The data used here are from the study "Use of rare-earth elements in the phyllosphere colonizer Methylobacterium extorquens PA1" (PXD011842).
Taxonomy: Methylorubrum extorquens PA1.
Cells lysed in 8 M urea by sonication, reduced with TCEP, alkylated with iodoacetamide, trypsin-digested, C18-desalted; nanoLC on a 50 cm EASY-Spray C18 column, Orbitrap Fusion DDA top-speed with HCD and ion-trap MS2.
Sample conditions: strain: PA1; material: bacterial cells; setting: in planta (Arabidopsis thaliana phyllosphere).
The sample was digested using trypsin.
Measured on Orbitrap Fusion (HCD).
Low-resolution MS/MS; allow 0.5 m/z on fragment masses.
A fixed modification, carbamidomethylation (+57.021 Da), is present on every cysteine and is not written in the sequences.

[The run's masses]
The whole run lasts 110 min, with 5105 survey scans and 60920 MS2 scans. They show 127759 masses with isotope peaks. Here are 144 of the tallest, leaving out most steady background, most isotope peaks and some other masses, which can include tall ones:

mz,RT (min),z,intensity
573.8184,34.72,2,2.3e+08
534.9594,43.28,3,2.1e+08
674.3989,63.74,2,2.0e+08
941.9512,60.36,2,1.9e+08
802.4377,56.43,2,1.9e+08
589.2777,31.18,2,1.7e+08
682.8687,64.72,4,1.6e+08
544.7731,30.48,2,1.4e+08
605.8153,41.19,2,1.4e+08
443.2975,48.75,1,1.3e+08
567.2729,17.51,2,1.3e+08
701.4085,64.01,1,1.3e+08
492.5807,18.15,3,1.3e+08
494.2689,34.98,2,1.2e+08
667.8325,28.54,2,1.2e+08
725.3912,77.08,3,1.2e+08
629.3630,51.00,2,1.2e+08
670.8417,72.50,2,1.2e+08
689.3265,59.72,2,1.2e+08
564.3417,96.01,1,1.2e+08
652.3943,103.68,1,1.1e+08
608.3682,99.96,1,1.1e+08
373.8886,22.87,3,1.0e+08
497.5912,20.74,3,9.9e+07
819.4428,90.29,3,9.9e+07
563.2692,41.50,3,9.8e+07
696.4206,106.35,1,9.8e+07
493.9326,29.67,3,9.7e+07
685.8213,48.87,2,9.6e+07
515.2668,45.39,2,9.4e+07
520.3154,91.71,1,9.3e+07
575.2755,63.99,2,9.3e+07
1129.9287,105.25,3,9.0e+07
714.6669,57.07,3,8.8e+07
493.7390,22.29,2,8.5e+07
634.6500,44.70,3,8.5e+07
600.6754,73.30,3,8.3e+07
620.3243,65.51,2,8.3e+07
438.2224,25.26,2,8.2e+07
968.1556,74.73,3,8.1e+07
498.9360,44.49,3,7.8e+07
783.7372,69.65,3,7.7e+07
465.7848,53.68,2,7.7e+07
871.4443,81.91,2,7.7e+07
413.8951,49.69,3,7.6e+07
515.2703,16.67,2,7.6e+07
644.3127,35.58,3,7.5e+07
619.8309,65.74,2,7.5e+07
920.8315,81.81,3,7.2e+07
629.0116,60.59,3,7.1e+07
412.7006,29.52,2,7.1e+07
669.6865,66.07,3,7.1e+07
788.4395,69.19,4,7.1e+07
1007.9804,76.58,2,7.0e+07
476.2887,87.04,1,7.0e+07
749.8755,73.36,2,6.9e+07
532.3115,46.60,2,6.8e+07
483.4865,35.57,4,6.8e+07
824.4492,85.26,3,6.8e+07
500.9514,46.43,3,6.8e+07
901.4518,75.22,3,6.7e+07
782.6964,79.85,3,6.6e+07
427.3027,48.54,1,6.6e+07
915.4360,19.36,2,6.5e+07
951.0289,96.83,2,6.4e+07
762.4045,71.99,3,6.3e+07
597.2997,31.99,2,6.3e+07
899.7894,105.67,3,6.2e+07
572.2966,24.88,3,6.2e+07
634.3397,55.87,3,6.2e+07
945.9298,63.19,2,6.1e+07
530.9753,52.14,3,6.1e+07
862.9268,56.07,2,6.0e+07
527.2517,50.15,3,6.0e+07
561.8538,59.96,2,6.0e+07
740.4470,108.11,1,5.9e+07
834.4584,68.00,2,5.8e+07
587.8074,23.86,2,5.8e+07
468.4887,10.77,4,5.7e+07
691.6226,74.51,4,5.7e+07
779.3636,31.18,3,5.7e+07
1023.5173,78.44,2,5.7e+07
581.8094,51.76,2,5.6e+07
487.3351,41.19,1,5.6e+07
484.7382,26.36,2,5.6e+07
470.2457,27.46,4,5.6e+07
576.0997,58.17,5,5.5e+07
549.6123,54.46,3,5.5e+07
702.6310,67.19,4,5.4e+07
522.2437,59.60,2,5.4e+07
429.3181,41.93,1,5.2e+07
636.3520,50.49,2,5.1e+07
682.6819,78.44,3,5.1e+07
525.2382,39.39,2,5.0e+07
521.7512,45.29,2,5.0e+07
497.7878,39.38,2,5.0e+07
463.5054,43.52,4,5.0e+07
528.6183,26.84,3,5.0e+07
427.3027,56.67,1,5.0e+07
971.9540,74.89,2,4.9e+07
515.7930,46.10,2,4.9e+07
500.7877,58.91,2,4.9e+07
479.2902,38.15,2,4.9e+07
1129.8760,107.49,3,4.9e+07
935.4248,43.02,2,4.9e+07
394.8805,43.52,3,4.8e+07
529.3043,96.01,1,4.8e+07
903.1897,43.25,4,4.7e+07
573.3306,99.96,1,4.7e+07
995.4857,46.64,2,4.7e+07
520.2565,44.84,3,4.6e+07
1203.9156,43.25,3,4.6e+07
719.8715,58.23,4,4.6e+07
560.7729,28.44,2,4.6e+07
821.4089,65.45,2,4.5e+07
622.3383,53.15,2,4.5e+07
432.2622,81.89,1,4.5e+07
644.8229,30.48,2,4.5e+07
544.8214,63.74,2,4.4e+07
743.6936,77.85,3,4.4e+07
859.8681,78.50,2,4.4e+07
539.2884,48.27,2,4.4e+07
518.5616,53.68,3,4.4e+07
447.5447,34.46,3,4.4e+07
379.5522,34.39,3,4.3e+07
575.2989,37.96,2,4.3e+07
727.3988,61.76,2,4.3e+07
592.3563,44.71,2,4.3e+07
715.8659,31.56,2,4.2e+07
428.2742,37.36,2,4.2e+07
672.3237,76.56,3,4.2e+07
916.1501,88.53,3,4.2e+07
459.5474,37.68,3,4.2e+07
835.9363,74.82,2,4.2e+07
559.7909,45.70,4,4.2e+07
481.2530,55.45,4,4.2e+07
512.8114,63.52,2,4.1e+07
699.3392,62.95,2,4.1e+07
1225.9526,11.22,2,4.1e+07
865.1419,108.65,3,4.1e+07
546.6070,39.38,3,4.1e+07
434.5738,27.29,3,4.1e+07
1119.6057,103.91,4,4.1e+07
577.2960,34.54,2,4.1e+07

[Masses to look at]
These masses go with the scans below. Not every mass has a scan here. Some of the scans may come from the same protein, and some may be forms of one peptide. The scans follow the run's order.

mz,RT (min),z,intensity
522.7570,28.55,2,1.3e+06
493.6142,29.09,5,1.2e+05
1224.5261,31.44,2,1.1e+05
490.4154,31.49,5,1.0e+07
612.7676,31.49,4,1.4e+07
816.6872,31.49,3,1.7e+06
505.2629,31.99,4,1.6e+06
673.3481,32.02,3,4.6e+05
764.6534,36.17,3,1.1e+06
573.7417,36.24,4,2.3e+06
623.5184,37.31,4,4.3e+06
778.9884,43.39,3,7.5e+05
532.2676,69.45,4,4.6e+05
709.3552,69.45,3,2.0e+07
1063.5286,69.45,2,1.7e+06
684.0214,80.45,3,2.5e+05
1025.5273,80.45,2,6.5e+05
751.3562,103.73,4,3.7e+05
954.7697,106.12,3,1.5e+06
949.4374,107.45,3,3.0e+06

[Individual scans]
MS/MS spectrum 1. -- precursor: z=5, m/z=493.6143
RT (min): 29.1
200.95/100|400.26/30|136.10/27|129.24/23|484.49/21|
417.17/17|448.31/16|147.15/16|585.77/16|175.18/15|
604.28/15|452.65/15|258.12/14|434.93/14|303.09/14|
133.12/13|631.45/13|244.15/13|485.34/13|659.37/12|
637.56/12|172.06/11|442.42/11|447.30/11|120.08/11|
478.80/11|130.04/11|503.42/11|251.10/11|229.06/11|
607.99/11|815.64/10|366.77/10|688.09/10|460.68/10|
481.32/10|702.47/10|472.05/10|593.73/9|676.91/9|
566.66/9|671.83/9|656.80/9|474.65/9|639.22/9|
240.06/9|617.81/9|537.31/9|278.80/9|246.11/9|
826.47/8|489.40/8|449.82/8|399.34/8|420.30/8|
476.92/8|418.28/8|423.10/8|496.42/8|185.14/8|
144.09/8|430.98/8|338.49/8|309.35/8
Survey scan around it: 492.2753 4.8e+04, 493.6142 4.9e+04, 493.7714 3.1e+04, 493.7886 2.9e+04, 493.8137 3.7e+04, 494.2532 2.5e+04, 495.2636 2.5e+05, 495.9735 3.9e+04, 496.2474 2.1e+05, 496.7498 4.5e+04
Top hit: DICPSAM[Oxidation]GYHNQGHDSYDPKR, 90%
From: Methanol dehydrogenase, alpha subunit (mxaF, A0A1P8QPB7, Methylorubrum extorquens)
Peaks accounted for: 136.10 (imm(Y)) | 175.18 (y1) | 200.95 (a2 or y3++) | 229.06 (b2) | 303.09 (y2) | 400.26 (y3)

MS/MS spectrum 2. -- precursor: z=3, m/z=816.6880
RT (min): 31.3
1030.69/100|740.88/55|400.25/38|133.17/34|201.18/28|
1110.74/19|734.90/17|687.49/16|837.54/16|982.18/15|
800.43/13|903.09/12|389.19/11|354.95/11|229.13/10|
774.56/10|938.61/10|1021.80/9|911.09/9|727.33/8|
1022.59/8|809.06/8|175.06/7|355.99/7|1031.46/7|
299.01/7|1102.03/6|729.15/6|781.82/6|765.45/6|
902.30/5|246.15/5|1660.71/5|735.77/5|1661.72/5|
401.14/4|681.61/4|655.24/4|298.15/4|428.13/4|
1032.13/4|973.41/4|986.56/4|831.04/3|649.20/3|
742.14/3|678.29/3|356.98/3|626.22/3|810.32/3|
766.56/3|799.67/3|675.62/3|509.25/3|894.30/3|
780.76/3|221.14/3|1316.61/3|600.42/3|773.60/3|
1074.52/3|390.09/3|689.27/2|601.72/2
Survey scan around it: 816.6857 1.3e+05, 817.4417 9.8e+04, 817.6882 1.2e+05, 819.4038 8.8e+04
Compared with scan 1, the neutral mass is about 15.99 Da lighter. Recurring here: that scan's b2, y1 and y3.
Top hit: DICPSAMGYHNQGHDSYDPKR, 99%
From: Methanol dehydrogenase, alpha subunit (mxaF, A0A1P8QPB7, Methylorubrum extorquens)
Peaks accounted for: 175.06 (y1) | 201.18 (a2) | 229.13 (b2) | 389.19 (b3) | 390.09 (b3 M+1) | 400.25 (y3) | 401.14 (y3 M+1) | 509.25 (y8++) | 601.72 (y10++) | 678.29 (y5) | 687.49 (y18+++ or b12++) | 727.33 (y12++) | 734.90 (y19-H2O+++) | 740.88 (y19+++) | 765.45 (y6) | 766.56 (y6 M+1) | 809.06 (y13++) | 837.54 (y14++) | 903.09 (y15++) | 938.61 (y16++) | 982.18 (y17++) | 1021.80 (y18-H2O++ or y18-NH3++) | 1030.69 (y18++) | 1074.52 (y9) | 1110.74 (y19++) | 1316.61 (y11)

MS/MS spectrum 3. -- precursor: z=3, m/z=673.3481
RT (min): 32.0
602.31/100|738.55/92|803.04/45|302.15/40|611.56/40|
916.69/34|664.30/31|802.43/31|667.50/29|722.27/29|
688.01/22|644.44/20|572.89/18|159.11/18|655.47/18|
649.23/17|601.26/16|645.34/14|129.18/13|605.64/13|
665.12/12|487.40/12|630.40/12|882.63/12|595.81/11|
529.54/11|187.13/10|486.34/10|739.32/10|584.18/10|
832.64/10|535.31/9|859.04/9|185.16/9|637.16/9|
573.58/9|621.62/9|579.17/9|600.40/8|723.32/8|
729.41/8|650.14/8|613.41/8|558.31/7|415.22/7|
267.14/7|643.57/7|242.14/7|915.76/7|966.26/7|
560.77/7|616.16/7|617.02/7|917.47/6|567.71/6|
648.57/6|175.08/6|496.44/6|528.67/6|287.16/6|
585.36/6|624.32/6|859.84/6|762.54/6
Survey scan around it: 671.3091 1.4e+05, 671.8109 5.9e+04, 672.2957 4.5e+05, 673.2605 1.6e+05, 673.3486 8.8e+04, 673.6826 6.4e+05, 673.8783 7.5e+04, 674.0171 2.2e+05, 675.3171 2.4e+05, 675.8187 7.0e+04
Top hit: SVDLKTGQPVRDPEYGTR, 99%
From: Methanol dehydrogenase, alpha subunit (mxaF, A0A1P8QPB7, Methylorubrum extorquens)
Peaks accounted for: 159.11 (a2) | 175.08 (y1) | 187.13 (b2) | 302.15 (b3) | 415.22 (b4) | 496.44 (y4) | 611.56 (y16+++) | 644.44 (b6) | 649.23 (b12++) | 667.50 (precursor-H2O+++) | 688.01 (y12++) | 722.27 (y6) | 723.32 (y6 M+1) | 729.41 (y13-H2O++) | 738.55 (y13++) | 802.43 (y14++) | 859.04 (y15++) | 916.69 (y16++) | 966.26 (y17++)

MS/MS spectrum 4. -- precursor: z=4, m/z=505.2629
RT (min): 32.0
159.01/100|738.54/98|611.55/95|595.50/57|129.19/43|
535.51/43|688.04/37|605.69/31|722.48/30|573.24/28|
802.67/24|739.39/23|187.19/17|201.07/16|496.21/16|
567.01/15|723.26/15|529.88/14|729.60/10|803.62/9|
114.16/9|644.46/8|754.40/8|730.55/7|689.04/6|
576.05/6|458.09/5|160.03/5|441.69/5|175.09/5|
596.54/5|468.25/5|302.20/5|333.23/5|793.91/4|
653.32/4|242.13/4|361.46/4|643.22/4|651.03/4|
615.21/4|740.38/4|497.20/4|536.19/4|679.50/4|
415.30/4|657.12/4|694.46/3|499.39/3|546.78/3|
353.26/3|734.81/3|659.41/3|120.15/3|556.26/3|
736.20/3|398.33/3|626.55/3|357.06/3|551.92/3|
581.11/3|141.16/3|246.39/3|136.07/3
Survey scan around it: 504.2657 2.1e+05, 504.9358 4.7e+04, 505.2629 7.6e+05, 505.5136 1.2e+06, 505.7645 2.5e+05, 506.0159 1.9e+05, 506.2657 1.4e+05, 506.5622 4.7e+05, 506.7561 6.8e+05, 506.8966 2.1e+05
Same neutral mass as scan 3, at another charge and at about the same time. The peaks in common include scan 3's b6, y1, y4, y6, y12++, y13++, y14++ and y16+++.
Top hit: SVDLKTGQPVRDPEYGTR, 99%
From: Methanol dehydrogenase, alpha subunit (mxaF, A0A1P8QPB7, Methylorubrum extorquens)
Peaks accounted for: 136.07 (imm(Y)) | 159.01 (a2) | 175.09 (y1) | 187.19 (b2) | 302.20 (b3) | 333.23 (y3) | 496.21 (y4) | 497.20 (y4 M+1) | 535.51 (y14+++) | 573.24 (y15+++) | 595.50 (y10++) | 611.55 (y16+++) | 644.46 (b6) | 659.41 (y11++) | 688.04 (y12++) | 722.48 (y6) | 729.60 (y13-H2O++) | 738.54 (y13++) | 802.67 (y14++)

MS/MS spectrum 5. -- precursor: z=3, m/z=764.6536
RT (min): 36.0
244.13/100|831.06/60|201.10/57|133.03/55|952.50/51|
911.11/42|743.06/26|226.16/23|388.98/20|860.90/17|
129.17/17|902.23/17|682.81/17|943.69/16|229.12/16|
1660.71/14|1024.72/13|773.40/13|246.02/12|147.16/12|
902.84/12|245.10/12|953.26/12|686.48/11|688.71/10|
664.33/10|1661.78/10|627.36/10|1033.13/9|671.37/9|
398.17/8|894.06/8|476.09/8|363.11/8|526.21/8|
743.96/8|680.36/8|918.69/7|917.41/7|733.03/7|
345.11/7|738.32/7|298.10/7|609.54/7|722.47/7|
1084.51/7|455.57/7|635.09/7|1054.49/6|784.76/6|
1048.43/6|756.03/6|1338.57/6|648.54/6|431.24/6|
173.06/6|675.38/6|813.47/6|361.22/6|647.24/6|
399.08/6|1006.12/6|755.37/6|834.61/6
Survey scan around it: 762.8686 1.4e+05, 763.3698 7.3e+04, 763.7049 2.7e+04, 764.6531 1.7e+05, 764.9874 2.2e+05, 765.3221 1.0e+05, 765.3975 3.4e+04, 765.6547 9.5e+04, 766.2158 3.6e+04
Compared with scan 2, the neutral mass is about 156.10 Da lighter. Shared peaks include that scan's b2 and b3. Shifted by that mass, divided by the ion's charge: scan 2's y3 to 244.13 (y2 here), y8++ to 431.24 (y7++ here), y18++ to 952.50 (y17++ here), y19+++ to 688.71 (y18+++ here).
Top hit: DICPSAMGYHNQGHDSYDPK, 90%
From: Methanol dehydrogenase, alpha subunit (mxaF, A0A1P8QPB7, Methylorubrum extorquens)
Peaks accounted for: 129.17 (y1-H2O) | 147.16 (y1) | 201.10 (a2) | 226.16 (y2-H2O) | 229.12 (b2) | 244.13 (y2) | 361.22 (a3) | 363.11 (y6++) | 388.98 (b3) | 431.24 (y7++) | 682.81 (y18-H2O+++) | 688.71 (y18+++) | 784.76 (b14++) | 943.69 (y17-H2O++ or y17-NH3++) | 952.50 (y17++) | 1024.72 (b18++)

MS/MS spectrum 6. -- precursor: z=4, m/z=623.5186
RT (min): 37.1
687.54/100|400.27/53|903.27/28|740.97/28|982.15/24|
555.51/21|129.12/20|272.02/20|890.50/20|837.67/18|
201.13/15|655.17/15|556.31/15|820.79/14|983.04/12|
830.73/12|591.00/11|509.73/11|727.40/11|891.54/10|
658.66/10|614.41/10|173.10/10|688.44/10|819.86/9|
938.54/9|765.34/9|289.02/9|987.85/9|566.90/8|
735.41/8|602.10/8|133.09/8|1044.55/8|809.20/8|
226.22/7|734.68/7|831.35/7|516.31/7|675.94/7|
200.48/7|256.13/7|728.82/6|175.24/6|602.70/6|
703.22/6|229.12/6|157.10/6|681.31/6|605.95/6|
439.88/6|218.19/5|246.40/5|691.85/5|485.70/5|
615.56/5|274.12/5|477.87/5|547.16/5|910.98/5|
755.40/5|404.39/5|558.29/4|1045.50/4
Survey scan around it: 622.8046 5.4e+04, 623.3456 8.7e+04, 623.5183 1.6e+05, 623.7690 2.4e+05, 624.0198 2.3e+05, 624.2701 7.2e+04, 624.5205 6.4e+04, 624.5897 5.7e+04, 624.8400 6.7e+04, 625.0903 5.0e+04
Against scan 2, the neutral mass is about 43.00 Da heavier. Recurring here: that scan's y10++, y12++, y13++, y14++, y15++, y16++, y17++ and y19+++. Moved by the same mass: scan 2's b2 to 272.02.
Top hit: [Carbamyl]-DICPSAMGYHNQGHDSYDPKR, 70%
From: Methanol dehydrogenase, alpha subunit (mxaF, A0A1P8QPB7, Methylorubrum extorquens), if the peptide is right
Peaks accounted for: 157.10 (y1-H2O) | 175.24 (y1) | 272.02 (b2) | 400.27 (y3) | 602.10 (y10++) | 655.17 (y17+++) | 658.66 (y11++) | 687.54 (y18+++) | 727.40 (y12++) | 740.97 (y19+++) | 765.34 (y6) | 809.20 (y13++) | 837.67 (y14++) | 903.27 (y15++) | 938.54 (y16++) | 982.15 (y17++)

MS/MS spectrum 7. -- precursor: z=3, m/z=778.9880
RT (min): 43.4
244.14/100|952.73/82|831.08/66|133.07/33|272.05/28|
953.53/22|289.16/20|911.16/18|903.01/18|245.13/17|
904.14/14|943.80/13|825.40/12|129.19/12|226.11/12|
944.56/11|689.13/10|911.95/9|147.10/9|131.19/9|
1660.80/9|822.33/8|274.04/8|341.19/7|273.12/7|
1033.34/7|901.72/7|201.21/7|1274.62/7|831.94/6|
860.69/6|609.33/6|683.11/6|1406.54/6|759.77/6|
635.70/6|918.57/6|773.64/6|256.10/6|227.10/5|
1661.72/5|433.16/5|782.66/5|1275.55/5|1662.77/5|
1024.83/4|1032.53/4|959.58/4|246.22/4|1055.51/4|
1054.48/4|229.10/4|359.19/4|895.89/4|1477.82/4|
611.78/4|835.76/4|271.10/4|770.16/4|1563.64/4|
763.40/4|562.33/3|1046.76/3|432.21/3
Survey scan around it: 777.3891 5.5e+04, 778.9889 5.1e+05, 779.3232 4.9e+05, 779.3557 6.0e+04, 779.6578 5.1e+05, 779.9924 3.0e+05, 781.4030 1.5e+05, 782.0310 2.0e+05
Relative to scan 5, the neutral mass is about 43.00 Da heavier. Shared peaks include scan 5's y1, y2 and y17++. Shifted by that mass: scan 5's b2 to 272.05, b3 to 432.21.
Top hit: [Carbamyl]-DICPSAMGYHNQGHDSYDPK, 80%
From: Methanol dehydrogenase, alpha subunit (mxaF, A0A1P8QPB7, Methylorubrum extorquens), if the peptide is right
Peaks accounted for: 129.19 (y1-H2O) | 131.19 (a1) | 147.10 (y1) | 226.11 (y2-H2O) | 244.14 (y2) | 272.05 (b2) | 341.19 (y3-H2O) | 359.19 (y3) | 432.21 (b3) | 609.33 (y5) | 860.69 (y15++) | 918.57 (y8) | 943.80 (y17-H2O++ or y17-NH3++) | 952.73 (y17++) | 1032.53 (y18++)

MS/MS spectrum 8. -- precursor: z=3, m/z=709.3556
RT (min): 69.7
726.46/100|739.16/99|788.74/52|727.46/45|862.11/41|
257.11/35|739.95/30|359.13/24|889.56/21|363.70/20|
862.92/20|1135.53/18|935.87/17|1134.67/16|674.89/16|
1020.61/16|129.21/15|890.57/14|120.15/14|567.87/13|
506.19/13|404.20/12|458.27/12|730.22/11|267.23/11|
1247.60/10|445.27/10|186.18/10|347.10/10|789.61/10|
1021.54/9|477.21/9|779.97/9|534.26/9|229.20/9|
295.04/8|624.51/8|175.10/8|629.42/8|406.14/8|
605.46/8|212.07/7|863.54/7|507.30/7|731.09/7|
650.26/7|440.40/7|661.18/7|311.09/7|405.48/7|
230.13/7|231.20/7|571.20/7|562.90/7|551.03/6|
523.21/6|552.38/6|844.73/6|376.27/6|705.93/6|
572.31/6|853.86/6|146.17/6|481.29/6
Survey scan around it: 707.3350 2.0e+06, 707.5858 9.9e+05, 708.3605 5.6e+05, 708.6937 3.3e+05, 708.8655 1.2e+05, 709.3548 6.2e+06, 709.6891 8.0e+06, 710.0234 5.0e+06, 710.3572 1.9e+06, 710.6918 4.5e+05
Top hit: AGQFFVGATLNMYPGPKGDR, 99%
From: Methanol dehydrogenase, alpha subunit (mxaF, A0A1P8QPB7, Methylorubrum extorquens)
Peaks accounted for: 120.15 (imm(F)) | 129.21 (b2) | 175.10 (y1) | 229.20 (a3) | 257.11 (b3) | 363.70 (y7++) | 376.27 (a4) | 404.20 (b4) | 445.27 (y8++) | 458.27 (y4-NH3) | 534.26 (b5-NH3) | 567.87 (y10++) | 624.51 (y11++) | 629.42 (y6) | 674.89 (y12++) | 726.46 (y7) | 727.46 (y7 M+1) | 739.16 (y14++) | 788.74 (y15++) | 862.11 (y16++) | 889.56 (y8) | 935.87 (y17++) | 1020.61 (y9) | 1021.54 (y9 M+1) | 1134.67 (y10) | 1247.60 (y11)

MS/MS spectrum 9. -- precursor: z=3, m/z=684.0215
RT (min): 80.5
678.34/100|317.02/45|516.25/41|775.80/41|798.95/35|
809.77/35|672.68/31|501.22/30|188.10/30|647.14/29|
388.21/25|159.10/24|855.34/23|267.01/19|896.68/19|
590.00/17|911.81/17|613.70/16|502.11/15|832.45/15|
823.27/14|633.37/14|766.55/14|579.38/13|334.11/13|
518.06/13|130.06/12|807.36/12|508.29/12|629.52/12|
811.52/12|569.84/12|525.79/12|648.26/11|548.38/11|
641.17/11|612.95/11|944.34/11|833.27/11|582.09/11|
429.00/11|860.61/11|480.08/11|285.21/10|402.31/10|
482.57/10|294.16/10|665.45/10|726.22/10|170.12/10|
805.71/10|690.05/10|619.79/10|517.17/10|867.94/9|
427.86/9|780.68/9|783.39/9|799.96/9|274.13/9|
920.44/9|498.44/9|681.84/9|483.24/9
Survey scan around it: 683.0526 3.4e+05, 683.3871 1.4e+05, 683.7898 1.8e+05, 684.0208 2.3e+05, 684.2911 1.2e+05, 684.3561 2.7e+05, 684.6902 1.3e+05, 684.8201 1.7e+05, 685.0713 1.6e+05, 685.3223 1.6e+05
Top hit: [Carbamyl]-TDGALVSANKLDDTVNVFK, 85%
From: Methanol dehydrogenase, alpha subunit (mxaF, A0A1P8QPB7, Methylorubrum extorquens)
Peaks accounted for: 294.16 (y2) | 317.02 (b3) | 388.21 (b4) | 483.24 (b5-H2O) | 501.22 (b5) | 525.79 (y9++) | 590.00 (y10++) | 647.14 (y11++) | 672.68 (b13++) | 678.34 (precursor-H2O+++) | 726.22 (y13++) | 775.80 (y14++) | 920.44 (y8-NH3)

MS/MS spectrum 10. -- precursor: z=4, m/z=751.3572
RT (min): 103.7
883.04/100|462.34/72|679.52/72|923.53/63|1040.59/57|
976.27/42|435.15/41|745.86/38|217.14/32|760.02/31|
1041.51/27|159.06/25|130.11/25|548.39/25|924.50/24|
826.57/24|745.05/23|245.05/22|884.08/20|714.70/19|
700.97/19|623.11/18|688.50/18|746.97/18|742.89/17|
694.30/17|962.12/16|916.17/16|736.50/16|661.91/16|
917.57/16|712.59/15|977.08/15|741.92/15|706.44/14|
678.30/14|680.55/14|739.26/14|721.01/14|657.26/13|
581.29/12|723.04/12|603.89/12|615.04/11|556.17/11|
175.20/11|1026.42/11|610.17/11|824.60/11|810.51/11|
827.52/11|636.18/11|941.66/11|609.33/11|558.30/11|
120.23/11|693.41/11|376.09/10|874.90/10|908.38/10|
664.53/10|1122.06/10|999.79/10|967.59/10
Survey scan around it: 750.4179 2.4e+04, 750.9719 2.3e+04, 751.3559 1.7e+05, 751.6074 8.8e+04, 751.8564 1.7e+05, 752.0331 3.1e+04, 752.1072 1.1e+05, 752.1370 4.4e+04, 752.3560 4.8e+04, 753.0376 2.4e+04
Top hit: RELFFMGINHICMDWEPFMLPYR, 99%
From: Methanol dehydrogenase, alpha subunit (mxaF, A0A1P8QPB7, Methylorubrum extorquens)
Peaks accounted for: 120.23 (imm(F)) | 159.06 (imm(W)) | 175.20 (y1) | 435.15 (y3) | 462.34 (y7++) | 548.39 (y4) | 679.52 (y5) | 680.55 (y5 M+1) | 693.41 (b5) | 694.30 (b16+++) | 742.89 (y11++) | 760.02 (b12++) | 824.60 (b6) | 826.57 (y6) | 827.52 (y6 M+1) | 883.04 (b14++) | 923.53 (y7) | 924.50 (y7 M+1) | 976.27 (b15++) | 1040.59 (b16++)

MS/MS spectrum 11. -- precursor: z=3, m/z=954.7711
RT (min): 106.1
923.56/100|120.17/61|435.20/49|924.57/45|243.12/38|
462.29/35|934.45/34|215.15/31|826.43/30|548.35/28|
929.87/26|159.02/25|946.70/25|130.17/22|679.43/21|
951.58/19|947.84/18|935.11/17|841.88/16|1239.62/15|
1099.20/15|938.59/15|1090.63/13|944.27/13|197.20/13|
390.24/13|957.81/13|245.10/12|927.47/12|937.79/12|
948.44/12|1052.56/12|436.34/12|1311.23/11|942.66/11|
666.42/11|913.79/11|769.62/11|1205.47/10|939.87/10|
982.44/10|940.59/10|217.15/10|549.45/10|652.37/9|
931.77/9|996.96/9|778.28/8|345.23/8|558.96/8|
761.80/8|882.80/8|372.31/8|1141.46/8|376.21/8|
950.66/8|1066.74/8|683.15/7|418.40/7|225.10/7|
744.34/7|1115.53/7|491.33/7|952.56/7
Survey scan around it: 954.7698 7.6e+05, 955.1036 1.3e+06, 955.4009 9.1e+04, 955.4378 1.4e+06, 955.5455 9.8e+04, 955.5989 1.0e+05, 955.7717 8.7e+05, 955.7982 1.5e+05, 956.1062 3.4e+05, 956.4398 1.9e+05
Against scan 10, the neutral mass is about 140.11 Da lighter. Shared peaks include scan 10's y3, y4, y5, y6, y7 and y7++.
Top hit: ELFFM[Oxidation]GINHICMDWEPFMLPYR, 80%; ELFFMGINHICM[Oxidation]DWEPFMLPYR, 10%
From: Methanol dehydrogenase, alpha subunit (mxaF, A0A1P8QPB7, Methylorubrum extorquens)
Fragments explained for the first candidate: 120.17 (imm(F)) | 159.02 (imm(W)) | 215.15 (a2) | 225.10 (b2-H2O) | 243.12 (b2) | 390.24 (b3) | 435.20 (y3) | 436.34 (y3 M+1) | 462.29 (y7++) | 548.35 (y4) | 549.45 (y4 M+1) | 679.43 (y5) | 826.43 (y6) | 923.56 (y7) | 924.57 (y7 M+1) | 1052.56 (y8)

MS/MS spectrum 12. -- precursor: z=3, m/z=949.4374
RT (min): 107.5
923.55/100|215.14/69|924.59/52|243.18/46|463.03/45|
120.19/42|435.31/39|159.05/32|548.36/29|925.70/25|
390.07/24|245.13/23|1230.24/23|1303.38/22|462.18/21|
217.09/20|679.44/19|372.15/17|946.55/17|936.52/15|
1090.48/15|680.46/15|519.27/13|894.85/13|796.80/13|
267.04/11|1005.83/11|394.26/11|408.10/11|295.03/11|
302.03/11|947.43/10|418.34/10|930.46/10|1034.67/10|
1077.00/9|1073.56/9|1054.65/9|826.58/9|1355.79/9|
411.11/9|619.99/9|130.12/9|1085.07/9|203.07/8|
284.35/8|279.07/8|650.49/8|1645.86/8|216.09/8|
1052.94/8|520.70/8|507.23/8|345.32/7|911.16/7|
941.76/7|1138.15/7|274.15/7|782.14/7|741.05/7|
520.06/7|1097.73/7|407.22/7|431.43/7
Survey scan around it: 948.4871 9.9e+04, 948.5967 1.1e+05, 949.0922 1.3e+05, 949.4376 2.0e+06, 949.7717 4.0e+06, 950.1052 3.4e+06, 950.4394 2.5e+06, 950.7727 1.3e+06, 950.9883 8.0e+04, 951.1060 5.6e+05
Compared with scan 10, the neutral mass is about 156.11 Da lighter. The peaks in common include scan 10's y3, y4, y5, y6 and y7.
Top hit: ELFFMGINHICMDWEPFMLPYR, 99%
From: Methanol dehydrogenase, alpha subunit (mxaF, A0A1P8QPB7, Methylorubrum extorquens)
Peaks accounted for: 120.19 (imm(F)) | 159.05 (imm(W)) | 215.14 (a2) | 243.18 (b2) | 372.15 (b3-H2O) | 418.34 (y3-NH3) | 435.31 (y3) | 519.27 (b4-H2O) | 548.36 (y4) | 619.99 (y9++) | 679.44 (y5) | 826.58 (y6) | 923.55 (y7) | 924.59 (y7 M+1) | 1090.48 (y17++)

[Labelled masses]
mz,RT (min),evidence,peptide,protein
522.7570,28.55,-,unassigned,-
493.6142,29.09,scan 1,DICPSAM[Oxidation]GYHNQGHDSYDPKR,mxaF
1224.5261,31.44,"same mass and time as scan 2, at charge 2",DICPSAMGYHNQGHDSYDPKR,mxaF
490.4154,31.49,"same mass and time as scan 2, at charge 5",DICPSAMGYHNQGHDSYDPKR,mxaF
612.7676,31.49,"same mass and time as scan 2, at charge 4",DICPSAMGYHNQGHDSYDPKR,mxaF
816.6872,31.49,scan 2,DICPSAMGYHNQGHDSYDPKR,mxaF
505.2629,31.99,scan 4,SVDLKTGQPVRDPEYGTR,mxaF
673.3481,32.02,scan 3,SVDLKTGQPVRDPEYGTR,mxaF
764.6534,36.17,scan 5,DICPSAMGYHNQGHDSYDPK,mxaF
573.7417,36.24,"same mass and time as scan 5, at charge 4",DICPSAMGYHNQGHDSYDPK,mxaF
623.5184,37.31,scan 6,[Carbamyl]-DICPSAMGYHNQGHDSYDPKR (uncertain),"mxaF, if the peptide is right"
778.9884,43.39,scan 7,[Carbamyl]-DICPSAMGYHNQGHDSYDPK (uncertain),"mxaF, if the peptide is right"
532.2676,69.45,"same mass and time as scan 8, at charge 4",AGQFFVGATLNMYPGPKGDR,mxaF
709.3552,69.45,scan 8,AGQFFVGATLNMYPGPKGDR,mxaF
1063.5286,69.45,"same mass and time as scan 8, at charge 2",AGQFFVGATLNMYPGPKGDR,mxaF
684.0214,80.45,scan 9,[Carbamyl]-TDGALVSANKLDDTVNVFK,mxaF
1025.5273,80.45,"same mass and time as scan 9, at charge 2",[Carbamyl]-TDGALVSANKLDDTVNVFK,mxaF
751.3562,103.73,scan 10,RELFFMGINHICMDWEPFMLPYR,mxaF
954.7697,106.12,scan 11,ELFFM[Oxidation]GINHICMDWEPFMLPYR (site uncertain),mxaF
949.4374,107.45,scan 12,ELFFMGINHICMDWEPFMLPYR,mxaF

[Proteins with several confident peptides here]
- Scans 1, 2, 3, 4, 5, 8, 9, 10, 11 and 12: 7 peptides of Methanol dehydrogenase, alpha subunit (mxaF, A0A1P8QPB7, Methylorubrum extorquens). These scans cover residues 368-404 and 411-473 of its 626 residues. Scans 6 and 7 may belong here too.